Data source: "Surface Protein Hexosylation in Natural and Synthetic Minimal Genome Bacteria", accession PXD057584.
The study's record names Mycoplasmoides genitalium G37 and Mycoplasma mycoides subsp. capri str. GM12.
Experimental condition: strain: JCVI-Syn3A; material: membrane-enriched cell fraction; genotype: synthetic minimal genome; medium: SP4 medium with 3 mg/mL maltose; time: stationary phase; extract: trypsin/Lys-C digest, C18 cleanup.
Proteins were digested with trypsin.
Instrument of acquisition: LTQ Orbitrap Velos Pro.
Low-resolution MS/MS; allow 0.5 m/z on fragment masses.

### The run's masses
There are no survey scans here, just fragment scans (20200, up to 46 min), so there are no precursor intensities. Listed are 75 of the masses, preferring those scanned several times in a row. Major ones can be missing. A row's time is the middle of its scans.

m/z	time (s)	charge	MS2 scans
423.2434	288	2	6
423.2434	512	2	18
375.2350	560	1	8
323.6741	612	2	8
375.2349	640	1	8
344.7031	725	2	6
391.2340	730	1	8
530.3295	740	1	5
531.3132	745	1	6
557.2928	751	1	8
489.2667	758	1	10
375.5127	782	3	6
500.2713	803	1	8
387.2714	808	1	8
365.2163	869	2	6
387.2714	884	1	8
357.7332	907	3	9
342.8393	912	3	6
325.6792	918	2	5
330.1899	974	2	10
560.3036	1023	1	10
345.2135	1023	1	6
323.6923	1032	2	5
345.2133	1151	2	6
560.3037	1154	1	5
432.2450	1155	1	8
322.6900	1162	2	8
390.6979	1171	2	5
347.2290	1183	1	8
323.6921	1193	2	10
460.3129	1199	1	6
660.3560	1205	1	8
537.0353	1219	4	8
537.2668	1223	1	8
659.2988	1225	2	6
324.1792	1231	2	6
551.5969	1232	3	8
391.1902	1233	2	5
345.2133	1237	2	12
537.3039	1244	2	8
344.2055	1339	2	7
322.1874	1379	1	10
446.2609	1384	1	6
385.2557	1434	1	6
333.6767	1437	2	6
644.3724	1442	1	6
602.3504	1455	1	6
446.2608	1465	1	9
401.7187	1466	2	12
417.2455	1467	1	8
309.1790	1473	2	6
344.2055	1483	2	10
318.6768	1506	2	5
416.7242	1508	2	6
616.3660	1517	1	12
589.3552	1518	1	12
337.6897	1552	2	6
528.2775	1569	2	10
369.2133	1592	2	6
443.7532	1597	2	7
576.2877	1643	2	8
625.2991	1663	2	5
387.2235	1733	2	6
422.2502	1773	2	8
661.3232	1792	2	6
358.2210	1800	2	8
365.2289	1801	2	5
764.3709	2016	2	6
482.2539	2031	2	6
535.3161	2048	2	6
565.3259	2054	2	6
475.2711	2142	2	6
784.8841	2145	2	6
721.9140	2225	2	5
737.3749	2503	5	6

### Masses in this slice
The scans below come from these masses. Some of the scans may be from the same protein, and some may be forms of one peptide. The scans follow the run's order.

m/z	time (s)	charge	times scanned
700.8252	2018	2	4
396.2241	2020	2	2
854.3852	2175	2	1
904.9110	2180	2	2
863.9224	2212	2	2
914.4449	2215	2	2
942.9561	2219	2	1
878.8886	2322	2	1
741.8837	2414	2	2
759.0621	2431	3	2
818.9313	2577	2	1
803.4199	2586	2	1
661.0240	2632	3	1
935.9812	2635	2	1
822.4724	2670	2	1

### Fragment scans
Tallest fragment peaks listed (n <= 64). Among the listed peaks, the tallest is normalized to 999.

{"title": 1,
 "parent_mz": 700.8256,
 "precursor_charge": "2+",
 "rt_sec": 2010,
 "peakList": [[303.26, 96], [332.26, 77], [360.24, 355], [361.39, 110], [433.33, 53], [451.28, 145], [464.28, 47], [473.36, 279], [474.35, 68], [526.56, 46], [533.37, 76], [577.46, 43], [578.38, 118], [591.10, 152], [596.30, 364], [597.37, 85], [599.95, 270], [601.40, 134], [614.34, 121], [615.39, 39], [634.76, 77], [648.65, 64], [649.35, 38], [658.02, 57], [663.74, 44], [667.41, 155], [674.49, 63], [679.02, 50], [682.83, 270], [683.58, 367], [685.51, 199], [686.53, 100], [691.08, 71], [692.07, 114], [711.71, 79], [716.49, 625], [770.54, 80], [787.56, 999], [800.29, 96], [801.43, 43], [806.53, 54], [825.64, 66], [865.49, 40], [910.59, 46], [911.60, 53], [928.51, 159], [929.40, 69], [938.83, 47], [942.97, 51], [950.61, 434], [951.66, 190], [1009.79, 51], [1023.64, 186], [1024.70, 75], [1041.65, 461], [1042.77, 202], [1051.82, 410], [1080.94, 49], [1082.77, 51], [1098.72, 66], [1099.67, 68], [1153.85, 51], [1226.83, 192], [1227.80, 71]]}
Best candidate: DSFTYADQLGQR (very strong)
Labelled peaks:
303.26 → y2+
332.26 → b3-H2O+
360.24 → y3+
361.39 → y3+ M+1
433.33 → b4-H2O+
451.28 → b4+
473.36 → y4+
474.35 → y4+ M+1
526.56 → y9++
591.10 → y10-H2O++
596.30 → b5-H2O+
597.37 → b5-H2O+ M+1
599.95 → y10++
601.40 → y5+
614.34 → b5+
615.39 → b5+ M+1
667.41 → b6-H2O+
685.51 → b6+
686.53 → b6+ M+1
692.07 → precursor-H2O++
716.49 → y6+
770.54 → y7-NH3+
787.56 → y7+
800.29 → b7+
801.43 → b7+ M+1
910.59 → b8-H2O+
911.60 → b8-NH3+
928.51 → b8+
929.40 → b8+ M+1
950.61 → y8+
951.66 → y8+ M+1
1023.64 → b9-H2O+
1041.65 → b9+
1042.77 → b9+ M+1
1051.82 → y9+
1098.72 → b10+
1226.83 → b11+
1227.80 → b11+ M+1

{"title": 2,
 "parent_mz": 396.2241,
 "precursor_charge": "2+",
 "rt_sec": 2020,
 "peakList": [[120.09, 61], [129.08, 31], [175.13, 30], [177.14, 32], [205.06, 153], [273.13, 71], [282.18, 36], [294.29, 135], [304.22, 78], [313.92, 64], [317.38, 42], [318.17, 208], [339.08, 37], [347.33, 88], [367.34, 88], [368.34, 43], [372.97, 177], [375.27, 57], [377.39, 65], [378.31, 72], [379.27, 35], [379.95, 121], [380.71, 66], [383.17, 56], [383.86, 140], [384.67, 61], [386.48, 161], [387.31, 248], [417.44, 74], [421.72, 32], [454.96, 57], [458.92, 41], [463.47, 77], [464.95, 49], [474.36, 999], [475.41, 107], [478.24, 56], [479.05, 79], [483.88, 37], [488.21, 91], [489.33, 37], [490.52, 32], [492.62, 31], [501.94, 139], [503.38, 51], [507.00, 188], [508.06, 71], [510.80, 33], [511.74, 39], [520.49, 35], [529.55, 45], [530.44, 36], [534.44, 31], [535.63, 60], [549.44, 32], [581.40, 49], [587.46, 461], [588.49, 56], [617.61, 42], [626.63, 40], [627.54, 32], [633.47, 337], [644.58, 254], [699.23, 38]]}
Best candidate: FGIGIER (very strong)
Labelled peaks:
175.13 → y1+
177.14 → a2+
205.06 → b2+
294.29 → y5++
304.22 → y2+
318.17 → b3+
347.33 → a4+
375.27 → b4+
387.31 → precursor-H2O++
417.44 → y3+
474.36 → y4+
475.41 → y4+ M+1
488.21 → b5+
489.33 → b5+ M+1
587.46 → y5+
588.49 → y5+ M+1
644.58 → y6+

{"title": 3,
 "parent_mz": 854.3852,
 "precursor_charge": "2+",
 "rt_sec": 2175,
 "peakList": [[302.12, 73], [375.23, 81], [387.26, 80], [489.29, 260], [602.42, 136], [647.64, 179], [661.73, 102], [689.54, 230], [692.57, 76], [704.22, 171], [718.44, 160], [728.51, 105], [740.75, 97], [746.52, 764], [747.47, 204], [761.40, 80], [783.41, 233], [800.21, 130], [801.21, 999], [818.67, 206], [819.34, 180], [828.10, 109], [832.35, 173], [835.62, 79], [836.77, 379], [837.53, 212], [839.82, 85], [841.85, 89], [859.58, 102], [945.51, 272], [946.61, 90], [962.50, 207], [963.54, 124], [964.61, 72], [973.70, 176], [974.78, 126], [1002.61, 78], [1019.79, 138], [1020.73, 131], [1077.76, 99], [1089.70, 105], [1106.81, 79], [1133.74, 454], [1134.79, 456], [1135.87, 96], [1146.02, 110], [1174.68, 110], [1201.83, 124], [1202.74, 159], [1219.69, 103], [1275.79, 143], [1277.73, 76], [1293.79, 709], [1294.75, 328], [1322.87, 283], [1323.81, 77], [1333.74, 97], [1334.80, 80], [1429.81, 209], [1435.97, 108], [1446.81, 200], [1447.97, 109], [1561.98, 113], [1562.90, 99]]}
Best candidate: GEDIC(cam)C(cam)NLGSLNIDK (very strong)
Labelled peaks:
302.12 → b3+
375.23 → y3+
387.26 → a4+
489.29 → y4+
602.42 → y5+
647.64 → y11++
689.54 → y6+
704.22 → y12++
728.51 → y7-H2O+
746.52 → y7+
747.47 → y7+ M+1
761.40 → y13++
832.35 → b7-NH3+
859.58 → y8+
945.51 → b8-NH3+
946.61 → b8-NH3+ M+1
962.50 → b8+
963.54 → b8+ M+1
973.70 → y9+
974.78 → y9+ M+1
1002.61 → b9-NH3+
1133.74 → y10+
1219.69 → b11+
1293.79 → y11+
1294.75 → y11+ M+1
1333.74 → b12+
1334.80 → b12+ M+1
1429.81 → b13-NH3+
1446.81 → b13+
1447.97 → b13+ M+1

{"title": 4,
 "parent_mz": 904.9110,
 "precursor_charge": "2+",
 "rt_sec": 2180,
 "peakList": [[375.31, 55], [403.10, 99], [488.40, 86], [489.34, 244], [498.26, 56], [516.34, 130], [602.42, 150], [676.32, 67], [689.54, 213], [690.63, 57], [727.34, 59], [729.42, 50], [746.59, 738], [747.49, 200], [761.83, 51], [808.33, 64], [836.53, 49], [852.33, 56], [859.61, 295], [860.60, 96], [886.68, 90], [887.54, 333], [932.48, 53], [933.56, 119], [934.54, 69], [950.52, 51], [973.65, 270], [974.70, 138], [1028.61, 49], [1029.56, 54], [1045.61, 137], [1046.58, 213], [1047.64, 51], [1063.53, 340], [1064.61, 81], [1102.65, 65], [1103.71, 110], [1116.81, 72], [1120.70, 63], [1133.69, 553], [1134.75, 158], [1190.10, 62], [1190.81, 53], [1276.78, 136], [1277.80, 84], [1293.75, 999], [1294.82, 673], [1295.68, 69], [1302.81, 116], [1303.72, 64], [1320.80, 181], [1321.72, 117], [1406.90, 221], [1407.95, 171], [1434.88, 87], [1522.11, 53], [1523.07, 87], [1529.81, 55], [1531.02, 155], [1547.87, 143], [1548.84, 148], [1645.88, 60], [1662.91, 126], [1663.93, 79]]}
Compared with scan 3, this peptide measures about 101.05 Da heavier. Shared peaks include that scan's y4+, y5+, y6+, y7+, y8+, y9+, y10+ and y11+. Moved by the same mass: scan 3's b8+ to 1063.53 (b9+ here), b11+ to 1320.80 (b12+ here), b12+ to 1434.88 (b13+ here), b13+ to 1547.87 (b14+ here).
Best candidate: TGEDIC(cam)C(cam)NLGSLNIDK (very strong)
Labelled peaks:
488.40 → a5+
489.34 → y4+
498.26 → b5-H2O+
516.34 → b5+
602.42 → y5+
676.32 → b6+
689.54 → y6+
690.63 → y6+ M+1
729.42 → y7-NH3+
746.59 → y7+
747.49 → y7+ M+1
808.33 → a7+
836.53 → b7+
859.61 → y8+
860.60 → y8+ M+1
932.48 → b8-H2O+
950.52 → b8+
973.65 → y9+
974.70 → y9+ M+1
1045.61 → b9-H2O+
1046.58 → b9-NH3+
1047.64 → b9-NH3+ M+1
1063.53 → b9+
1064.61 → b9+ M+1
1102.65 → b10-H2O+
1116.81 → y10-NH3+
1120.70 → b10+
1133.69 → y10+
1134.75 → y10+ M+1
1276.78 → y11-NH3+
1277.80 → y11-NH3+ M+1
1293.75 → y11+
1294.82 → y11+ M+1
1320.80 → b12+
1321.72 → b12+ M+1
1406.90 → y12+
1407.95 → y12+ M+1
1434.88 → b13+
1529.81 → b14-H2O+
1547.87 → b14+
1548.84 → b14+ M+1
1645.88 → b15-NH3+
1662.91 → b15+
1663.93 → b15+ M+1

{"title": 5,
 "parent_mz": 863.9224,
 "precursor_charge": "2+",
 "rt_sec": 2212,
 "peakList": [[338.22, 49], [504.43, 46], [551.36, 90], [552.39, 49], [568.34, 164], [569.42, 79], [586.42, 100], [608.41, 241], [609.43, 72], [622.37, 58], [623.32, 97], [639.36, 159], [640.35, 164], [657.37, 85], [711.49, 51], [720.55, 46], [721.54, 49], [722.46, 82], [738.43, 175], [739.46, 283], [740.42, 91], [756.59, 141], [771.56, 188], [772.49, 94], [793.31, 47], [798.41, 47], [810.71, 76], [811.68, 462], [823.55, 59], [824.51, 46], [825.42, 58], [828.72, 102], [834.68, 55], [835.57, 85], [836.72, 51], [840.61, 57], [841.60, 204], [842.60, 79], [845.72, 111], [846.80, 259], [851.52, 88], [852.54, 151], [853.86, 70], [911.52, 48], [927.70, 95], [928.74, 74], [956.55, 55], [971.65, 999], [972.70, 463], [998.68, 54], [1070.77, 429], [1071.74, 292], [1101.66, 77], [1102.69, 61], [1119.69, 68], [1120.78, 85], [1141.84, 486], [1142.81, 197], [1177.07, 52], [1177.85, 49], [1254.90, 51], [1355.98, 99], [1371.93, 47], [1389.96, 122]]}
Best candidate: EDNNLAVISYGNVYR (very strong)
Labelled peaks:
338.22 → y2+
551.36 → y4+
568.34 → b5-H2O+
586.42 → b5+
608.41 → y5+
609.43 → y5+ M+1
639.36 → b6-H2O+
640.35 → b6-NH3+
657.37 → b6+
738.43 → b7-H2O+
739.46 → b7-NH3+
740.42 → b7-NH3+ M+1
756.59 → b7+
771.56 → y6+
772.49 → y6+ M+1
840.61 → y7-H2O+
841.60 → y7-NH3+ or a8+
851.52 → b8-H2O+
852.54 → b8-NH3+
956.55 → b9+
971.65 → y8+
972.70 → y8+ M+1
1070.77 → y9+
1071.74 → y9+ M+1
1101.66 → b10-H2O+
1119.69 → b10+
1141.84 → y10+
1142.81 → y10+ M+1
1254.90 → y11+
1371.93 → b13-H2O+
1389.96 → b13+

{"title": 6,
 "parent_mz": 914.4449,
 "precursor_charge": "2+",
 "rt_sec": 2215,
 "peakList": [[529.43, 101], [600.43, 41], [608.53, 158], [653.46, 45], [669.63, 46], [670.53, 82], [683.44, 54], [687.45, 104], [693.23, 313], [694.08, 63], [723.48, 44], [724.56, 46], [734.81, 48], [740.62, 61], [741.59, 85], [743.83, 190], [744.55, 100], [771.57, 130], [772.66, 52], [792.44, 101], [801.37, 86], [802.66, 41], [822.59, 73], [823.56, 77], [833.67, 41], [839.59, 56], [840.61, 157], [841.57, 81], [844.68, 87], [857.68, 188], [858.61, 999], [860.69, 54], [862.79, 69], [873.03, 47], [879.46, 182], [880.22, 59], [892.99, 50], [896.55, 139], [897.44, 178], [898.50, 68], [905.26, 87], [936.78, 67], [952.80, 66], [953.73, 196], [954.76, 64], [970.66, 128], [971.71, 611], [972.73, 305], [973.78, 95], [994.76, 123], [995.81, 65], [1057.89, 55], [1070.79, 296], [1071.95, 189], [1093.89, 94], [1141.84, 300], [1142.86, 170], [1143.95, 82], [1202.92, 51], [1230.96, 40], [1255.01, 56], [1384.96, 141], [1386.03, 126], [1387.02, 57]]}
Compared with scan 5, this peptide measures about 101.04 Da heavier. The peaks in common include scan 5's y5+, y6+, y8+, y9+, y10+ and y11+. Moved by the same mass: that scan's b5+ to 687.45 (b6+ here), b7+ to 857.68 (b8+ here).
Best candidate: TEDNNLAVISYGNVYR (very strong)
Labelled peaks:
608.53 → y5+
670.53 → b6-NH3+
687.45 → b6+
740.62 → b7-H2O+
741.59 → b7-NH3+
771.57 → y6+
772.66 → y6+ M+1
839.59 → b8-H2O+
840.61 → b8-NH3+ or y7-H2O+
857.68 → b8+
858.61 → y7+
952.80 → b9-H2O+
953.73 → b9-NH3+ or y8-H2O+
970.66 → b9+
971.71 → y8+
972.73 → y8+ M+1
1070.79 → y9+
1071.95 → y9+ M+1
1141.84 → y10+
1142.86 → y10+ M+1
1255.01 → y11+

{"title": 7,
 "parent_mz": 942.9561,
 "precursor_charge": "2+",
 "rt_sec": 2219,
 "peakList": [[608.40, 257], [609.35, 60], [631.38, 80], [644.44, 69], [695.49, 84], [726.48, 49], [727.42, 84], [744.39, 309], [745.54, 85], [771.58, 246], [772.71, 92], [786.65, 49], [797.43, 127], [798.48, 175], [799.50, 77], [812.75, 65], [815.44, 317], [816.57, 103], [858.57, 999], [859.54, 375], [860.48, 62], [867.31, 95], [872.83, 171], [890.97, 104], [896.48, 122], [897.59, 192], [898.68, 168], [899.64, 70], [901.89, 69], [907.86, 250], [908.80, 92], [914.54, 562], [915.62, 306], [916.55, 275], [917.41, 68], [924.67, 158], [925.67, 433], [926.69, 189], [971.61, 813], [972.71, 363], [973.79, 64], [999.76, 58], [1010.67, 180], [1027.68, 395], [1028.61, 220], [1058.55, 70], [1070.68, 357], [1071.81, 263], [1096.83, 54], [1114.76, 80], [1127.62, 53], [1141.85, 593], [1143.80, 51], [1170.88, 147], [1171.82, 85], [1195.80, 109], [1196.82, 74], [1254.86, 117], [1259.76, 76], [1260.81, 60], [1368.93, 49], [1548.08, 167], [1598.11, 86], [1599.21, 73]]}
Best candidate: TE(cam)DNNLAVISYGNVYR (very weak) / (cam)-TEDNNLAVISYGNVYR (very weak) / TED(cam)NNLAVISYGNVYR (very weak)
Labelled peaks (first sequence):
608.40 → y5+
609.35 → y5+ M+1
631.38 → b5+
726.48 → b6-H2O+
727.42 → b6-NH3+
744.39 → b6+
745.54 → b6+ M+1
771.58 → y6+
772.71 → y6+ M+1
797.43 → b7-H2O+
798.48 → b7-NH3+
815.44 → b7+
816.57 → b7+ M+1
858.57 → y7+
859.54 → y7+ M+1
896.48 → b8-H2O+
897.59 → b8-NH3+
914.54 → b8+
915.62 → b8+ M+1
971.61 → y8+
972.71 → y8+ M+1
1010.67 → b9-NH3+
1027.68 → b9+
1028.61 → b9+ M+1
1070.68 → y9+
1071.81 → y9+ M+1
1114.76 → b10+
1141.85 → y10+
1254.86 → y11+
1259.76 → b11-H2O+
1368.93 → y12+

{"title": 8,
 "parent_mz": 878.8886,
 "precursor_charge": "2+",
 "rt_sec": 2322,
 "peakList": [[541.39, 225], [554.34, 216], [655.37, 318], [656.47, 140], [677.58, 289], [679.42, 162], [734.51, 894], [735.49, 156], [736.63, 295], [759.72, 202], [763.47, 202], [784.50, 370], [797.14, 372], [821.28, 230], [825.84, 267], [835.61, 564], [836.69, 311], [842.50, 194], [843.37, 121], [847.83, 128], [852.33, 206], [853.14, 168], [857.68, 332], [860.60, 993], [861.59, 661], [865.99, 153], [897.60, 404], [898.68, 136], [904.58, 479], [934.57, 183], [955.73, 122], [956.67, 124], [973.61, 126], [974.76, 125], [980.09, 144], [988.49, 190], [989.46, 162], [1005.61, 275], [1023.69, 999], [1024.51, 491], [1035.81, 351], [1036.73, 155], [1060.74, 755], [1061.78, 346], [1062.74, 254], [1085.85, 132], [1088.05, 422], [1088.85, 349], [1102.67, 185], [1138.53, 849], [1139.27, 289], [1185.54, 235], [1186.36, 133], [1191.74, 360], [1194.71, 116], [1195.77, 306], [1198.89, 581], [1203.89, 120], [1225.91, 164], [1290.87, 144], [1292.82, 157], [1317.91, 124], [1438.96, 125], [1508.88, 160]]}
Best candidate: TFDTTMYLETYTDR (very strong)
Labelled peaks:
554.34 → y4+
655.37 → y5+
656.47 → y5+ M+1
679.42 → b6-H2O+
784.50 → y6+
842.50 → b7-H2O+
843.37 → b7-H2O+ M+1
860.60 → b7+
861.59 → b7+ M+1
897.60 → y7+
898.68 → y7+ M+1
973.61 → b8+
1060.74 → y8+
1061.78 → y8+ M+1
1102.67 → b9+
1185.54 → b10-H2O+
1186.36 → b10-H2O+ M+1
1191.74 → y9+
1292.82 → y10+
1508.88 → y12+

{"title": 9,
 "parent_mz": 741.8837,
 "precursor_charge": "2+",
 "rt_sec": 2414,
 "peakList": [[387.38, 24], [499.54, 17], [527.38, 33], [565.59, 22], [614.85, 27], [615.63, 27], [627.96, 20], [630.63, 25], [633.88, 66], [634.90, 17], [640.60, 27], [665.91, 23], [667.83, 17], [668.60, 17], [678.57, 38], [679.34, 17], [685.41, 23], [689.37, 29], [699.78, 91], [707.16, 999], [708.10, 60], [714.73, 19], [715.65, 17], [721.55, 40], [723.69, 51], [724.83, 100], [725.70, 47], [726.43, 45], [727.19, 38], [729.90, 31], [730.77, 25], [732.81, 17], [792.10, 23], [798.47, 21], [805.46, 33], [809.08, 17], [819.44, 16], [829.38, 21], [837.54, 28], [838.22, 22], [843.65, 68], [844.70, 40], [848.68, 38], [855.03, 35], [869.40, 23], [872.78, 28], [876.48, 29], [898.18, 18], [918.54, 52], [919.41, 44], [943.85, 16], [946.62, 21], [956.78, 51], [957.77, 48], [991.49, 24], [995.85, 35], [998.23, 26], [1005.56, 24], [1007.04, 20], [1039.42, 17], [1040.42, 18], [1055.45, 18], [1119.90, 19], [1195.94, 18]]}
Best candidate: DTFYLDNNLVLR (weak)
Labelled peaks:
387.38 → y3+
527.38 → b4+
640.60 → b5+
843.65 → y7+
844.70 → y7+ M+1
869.40 → b7+
956.78 → y8+

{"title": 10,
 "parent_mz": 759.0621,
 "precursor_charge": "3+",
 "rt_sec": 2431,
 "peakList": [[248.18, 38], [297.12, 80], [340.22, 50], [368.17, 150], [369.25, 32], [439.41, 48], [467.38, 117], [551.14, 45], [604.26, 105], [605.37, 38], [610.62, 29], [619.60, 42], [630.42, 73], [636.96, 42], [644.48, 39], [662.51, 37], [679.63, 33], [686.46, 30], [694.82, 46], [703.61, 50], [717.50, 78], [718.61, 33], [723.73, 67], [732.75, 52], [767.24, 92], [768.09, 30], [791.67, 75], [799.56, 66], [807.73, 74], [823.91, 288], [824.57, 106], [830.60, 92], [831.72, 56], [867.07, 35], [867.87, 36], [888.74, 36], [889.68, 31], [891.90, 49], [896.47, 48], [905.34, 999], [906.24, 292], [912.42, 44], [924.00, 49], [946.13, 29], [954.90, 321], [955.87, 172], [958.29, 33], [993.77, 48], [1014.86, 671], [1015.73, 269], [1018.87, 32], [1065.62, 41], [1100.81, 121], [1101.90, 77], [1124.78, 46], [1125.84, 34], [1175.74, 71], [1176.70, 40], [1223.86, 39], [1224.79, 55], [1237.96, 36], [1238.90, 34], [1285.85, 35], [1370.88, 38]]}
Best candidate: (pyro)-QGAGAVYISAHHPDIISVLDTK (very strong)
Labelled peaks:
248.18 → y2+
297.12 → b4+
368.17 → b5+
369.25 → b5+ M+1
467.38 → b6+
619.60 → y11++
630.42 → b7+
644.48 → y6-H2O+
662.51 → y6+
723.73 → y13++
767.24 → y14++
807.73 → b16++
823.91 → y15++
830.60 → b9+
831.72 → b9+ M+1
888.74 → y8+
905.34 → y16++
954.90 → y17++
1014.86 → b20++
1018.87 → y19++
1100.81 → y10+
1101.90 → y10+ M+1
1175.74 → b12+
1176.70 → b12+ M+1
1237.96 → y11+
1238.90 → y11+ M+1

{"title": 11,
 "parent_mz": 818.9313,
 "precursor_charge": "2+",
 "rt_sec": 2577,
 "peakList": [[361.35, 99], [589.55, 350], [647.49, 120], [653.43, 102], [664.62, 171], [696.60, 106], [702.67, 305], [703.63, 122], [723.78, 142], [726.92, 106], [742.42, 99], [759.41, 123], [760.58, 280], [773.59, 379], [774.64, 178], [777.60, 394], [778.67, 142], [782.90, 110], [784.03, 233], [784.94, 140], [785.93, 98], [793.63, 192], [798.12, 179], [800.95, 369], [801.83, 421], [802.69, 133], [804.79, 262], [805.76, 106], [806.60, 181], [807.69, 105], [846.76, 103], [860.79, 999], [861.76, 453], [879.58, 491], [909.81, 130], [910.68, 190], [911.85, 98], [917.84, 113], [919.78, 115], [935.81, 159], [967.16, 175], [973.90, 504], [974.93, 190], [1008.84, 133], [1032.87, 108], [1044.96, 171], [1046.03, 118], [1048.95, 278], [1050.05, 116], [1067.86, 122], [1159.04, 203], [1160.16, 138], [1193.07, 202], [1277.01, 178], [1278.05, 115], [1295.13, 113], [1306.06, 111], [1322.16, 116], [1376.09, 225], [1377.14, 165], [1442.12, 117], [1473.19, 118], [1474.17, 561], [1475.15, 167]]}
Best candidate: DSIYNAISALDIVSR (very strong)
Labelled peaks:
361.35 → y3+
589.55 → y5+
647.49 → b6-NH3+
664.62 → b6+
702.67 → y6+
703.63 → y6+ M+1
760.58 → b7-NH3+
773.59 → y7+
774.64 → y7+ M+1
777.60 → b7+
778.67 → b7+ M+1
846.76 → b8-H2O+
860.79 → y8+
861.76 → y8+ M+1
917.84 → b9-H2O+
935.81 → b9+
973.90 → y9+
974.93 → y9+ M+1
1044.96 → y10+
1046.03 → y10+ M+1
1048.95 → b10+
1050.05 → b10+ M+1
1159.04 → y11+
1160.16 → y11+ M+1
1277.01 → b12+
1278.05 → b12+ M+1
1322.16 → y12+
1376.09 → b13+
1377.14 → b13+ M+1

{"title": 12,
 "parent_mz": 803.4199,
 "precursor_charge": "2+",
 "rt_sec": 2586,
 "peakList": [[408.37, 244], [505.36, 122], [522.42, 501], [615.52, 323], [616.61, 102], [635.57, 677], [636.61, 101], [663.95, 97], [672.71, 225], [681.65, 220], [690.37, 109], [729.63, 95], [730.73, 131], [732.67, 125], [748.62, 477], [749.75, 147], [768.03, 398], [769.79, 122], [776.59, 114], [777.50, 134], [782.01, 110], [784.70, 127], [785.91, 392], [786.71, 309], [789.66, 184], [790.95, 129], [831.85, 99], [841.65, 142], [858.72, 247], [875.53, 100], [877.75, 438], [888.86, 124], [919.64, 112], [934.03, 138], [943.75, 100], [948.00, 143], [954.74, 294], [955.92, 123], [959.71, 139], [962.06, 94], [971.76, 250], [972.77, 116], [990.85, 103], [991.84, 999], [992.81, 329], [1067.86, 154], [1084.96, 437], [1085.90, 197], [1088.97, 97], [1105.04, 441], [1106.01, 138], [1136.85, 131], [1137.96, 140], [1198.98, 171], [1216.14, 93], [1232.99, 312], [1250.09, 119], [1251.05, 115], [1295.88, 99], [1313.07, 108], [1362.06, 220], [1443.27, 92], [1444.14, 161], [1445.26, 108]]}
Best candidate: MIEQLNEILNNFK (very strong)
Labelled peaks:
408.37 → y3+
522.42 → y4+
615.52 → b5+
616.61 → b5+ M+1
635.57 → y5+
636.61 → y5+ M+1
681.65 → y11++
729.63 → b6+
748.62 → y6+
749.75 → y6+ M+1
841.65 → b7-NH3+
858.72 → b7+
877.75 → y7+
954.74 → b8-NH3+
955.92 → b8-NH3+ M+1
971.76 → b8+
972.77 → b8+ M+1
991.84 → y8+
992.81 → y8+ M+1
1067.86 → b9-NH3+
1084.96 → b9+
1085.90 → b9+ M+1
1105.04 → y9+
1106.01 → y9+ M+1
1198.98 → b10+
1232.99 → y10+
1295.88 → b11-NH3+
1313.07 → b11+
1362.06 → y11+

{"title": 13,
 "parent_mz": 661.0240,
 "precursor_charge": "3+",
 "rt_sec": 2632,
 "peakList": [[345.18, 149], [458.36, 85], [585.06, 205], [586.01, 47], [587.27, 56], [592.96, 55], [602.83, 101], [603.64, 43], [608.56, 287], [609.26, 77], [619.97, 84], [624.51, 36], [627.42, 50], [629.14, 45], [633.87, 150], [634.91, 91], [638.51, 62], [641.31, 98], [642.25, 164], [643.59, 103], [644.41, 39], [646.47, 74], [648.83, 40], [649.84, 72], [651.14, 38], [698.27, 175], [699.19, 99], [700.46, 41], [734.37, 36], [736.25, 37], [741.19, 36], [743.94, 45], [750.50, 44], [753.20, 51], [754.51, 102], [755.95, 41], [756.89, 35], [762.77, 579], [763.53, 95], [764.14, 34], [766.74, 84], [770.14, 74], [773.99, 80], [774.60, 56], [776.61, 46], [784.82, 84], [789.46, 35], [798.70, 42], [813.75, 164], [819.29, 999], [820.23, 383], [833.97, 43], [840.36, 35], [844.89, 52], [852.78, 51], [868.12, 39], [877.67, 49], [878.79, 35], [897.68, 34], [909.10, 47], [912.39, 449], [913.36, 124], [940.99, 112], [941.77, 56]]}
Best candidate: TGWIEILGAGMINEHVLK (very strong)
Labelled peaks:
345.18 → b3+
458.36 → b4+
585.06 → y11++
587.27 → b5+
608.56 → y16+++ or y5-NH3+
641.31 → y12++
698.27 → y13++
700.46 → b6+
762.77 → y14++
819.29 → y15++
912.39 → y16++
940.99 → y17++

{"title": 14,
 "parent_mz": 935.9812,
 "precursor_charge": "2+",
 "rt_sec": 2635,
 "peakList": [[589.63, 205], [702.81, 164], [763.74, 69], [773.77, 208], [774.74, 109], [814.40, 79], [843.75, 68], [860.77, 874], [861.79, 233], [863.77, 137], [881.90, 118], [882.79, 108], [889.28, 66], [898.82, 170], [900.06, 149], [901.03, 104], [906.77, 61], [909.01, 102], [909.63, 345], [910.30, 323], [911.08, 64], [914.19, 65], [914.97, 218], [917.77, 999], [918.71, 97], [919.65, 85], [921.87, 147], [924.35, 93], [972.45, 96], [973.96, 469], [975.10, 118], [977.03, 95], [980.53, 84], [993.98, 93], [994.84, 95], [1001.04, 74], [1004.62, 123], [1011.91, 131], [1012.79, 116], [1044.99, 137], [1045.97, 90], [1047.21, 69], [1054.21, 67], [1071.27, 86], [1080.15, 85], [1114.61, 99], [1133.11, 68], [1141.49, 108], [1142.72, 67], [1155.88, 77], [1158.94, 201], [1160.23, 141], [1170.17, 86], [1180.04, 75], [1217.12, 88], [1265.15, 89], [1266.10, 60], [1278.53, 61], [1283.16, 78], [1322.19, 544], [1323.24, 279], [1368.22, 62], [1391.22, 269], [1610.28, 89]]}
Against scan 11, the neutral mass is about 234.10 Da heavier. Shared peaks include scan 11's y5+, y6+, y7+, y8+, y9+, y10+, y11+ and y12+. Shifted by that mass: scan 11's b6+ to 898.82 (b8+ here), b7+ to 1011.91 (b9+ here), b13+ to 1610.28 (b15+ here).
Best candidate: FSDSIYNAISALDIVSR (very strong)
Labelled peaks:
589.63 → y5+
702.81 → y6+
773.77 → y7+
774.74 → y7+ M+1
843.75 → y8-NH3+
860.77 → y8+
861.79 → y8+ M+1
898.82 → b8+
973.96 → y9+
975.10 → y9+ M+1
994.84 → b9-NH3+
1011.91 → b9+
1044.99 → y10+
1045.97 → y10+ M+1
1158.94 → y11+
1322.19 → y12+
1323.24 → y12+ M+1
1610.28 → b15+

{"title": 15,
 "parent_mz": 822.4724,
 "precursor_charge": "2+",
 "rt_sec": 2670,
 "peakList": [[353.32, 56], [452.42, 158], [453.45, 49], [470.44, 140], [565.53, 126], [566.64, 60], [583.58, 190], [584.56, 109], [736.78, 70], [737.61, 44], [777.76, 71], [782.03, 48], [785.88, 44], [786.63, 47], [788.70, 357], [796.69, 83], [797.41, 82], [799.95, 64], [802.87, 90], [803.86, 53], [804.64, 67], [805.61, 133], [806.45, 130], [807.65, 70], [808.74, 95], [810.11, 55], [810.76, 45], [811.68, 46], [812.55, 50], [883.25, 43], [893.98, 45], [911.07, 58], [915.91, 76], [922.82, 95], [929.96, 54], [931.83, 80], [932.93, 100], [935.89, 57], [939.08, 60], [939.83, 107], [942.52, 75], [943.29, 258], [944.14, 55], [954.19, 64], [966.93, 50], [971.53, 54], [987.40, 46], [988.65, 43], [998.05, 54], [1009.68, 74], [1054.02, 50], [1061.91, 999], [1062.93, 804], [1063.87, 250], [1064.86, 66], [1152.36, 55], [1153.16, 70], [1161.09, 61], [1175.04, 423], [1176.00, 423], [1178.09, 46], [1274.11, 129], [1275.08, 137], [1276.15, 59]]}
Best candidate: SLGLVIPDITFELAR (moderate)
Labelled peaks:
452.42 → b5-H2O+
453.45 → b5-H2O+ M+1
470.44 → b5+
565.53 → b6-H2O+
566.64 → b6-H2O+ M+1
583.58 → b6+
736.78 → y6+
777.76 → b8-H2O+
1061.91 → y9+
1062.93 → y9+ M+1
1175.04 → y10+
1274.11 → y11+

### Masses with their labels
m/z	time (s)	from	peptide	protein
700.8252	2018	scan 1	DSFTYADQLGQR	Ribonucleoside-diphosphate reductase (A0AAE2EI24)
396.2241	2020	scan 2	FGIGIER	pheS
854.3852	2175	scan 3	GEDIC(cam)C(cam)NLGSLNIDK	Ribonucleoside-diphosphate reductase (A0AAE2EI24)
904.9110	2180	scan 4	TGEDIC(cam)C(cam)NLGSLNIDK	Ribonucleoside-diphosphate reductase (A0AAE2EI24)
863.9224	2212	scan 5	EDNNLAVISYGNVYR	pheS
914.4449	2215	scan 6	TEDNNLAVISYGNVYR	pheS
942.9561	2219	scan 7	TE(cam)DNNLAVISYGNVYR (only a guess)	pheS, if the peptide is right
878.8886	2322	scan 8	TFDTTMYLETYTDR	Ribonucleoside-diphosphate reductase (A0AAE2EI24)
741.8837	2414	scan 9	DTFYLDNNLVLR (uncertain)	pheS, if the peptide is right
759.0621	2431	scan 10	(pyro)-QGAGAVYISAHHPDIISVLDTK	Ribonucleoside-diphosphate reductase (A0AAE2EI24)
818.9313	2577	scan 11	DSIYNAISALDIVSR	Ribonucleoside-diphosphate reductase (A0AAE2EI24)
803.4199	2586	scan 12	MIEQLNEILNNFK	pheS
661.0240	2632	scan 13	TGWIEILGAGMINEHVLK	pheS
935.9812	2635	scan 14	FSDSIYNAISALDIVSR	Ribonucleoside-diphosphate reductase (A0AAE2EI24)
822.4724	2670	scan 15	SLGLVIPDITFELAR (uncertain)	Ribonucleoside-diphosphate reductase (A0AAE2EI24), if the peptide is right

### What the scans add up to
- Scans 1, 3, 4, 8, 10, 11 and 14: 7 peptides of Ribonucleoside-diphosphate reductase (TS59_0936, A0AAE2EI24, Mycoplasma mycoides). These scans cover residues 116-129, 240-273, 411-426 and 434-450 of its 720 residues. Scan 15 may belong here too.
- Scans 2, 5, 6, 12 and 13: 5 peptides of Phenylalanine--tRNA ligase alpha subunit (pheS, Q6MT17, Mycoplasma mycoides). These scans cover residues 1-13, 187-202, 283-300 and 314-320 of its 350 residues. Scans 7 and 9 may belong here too.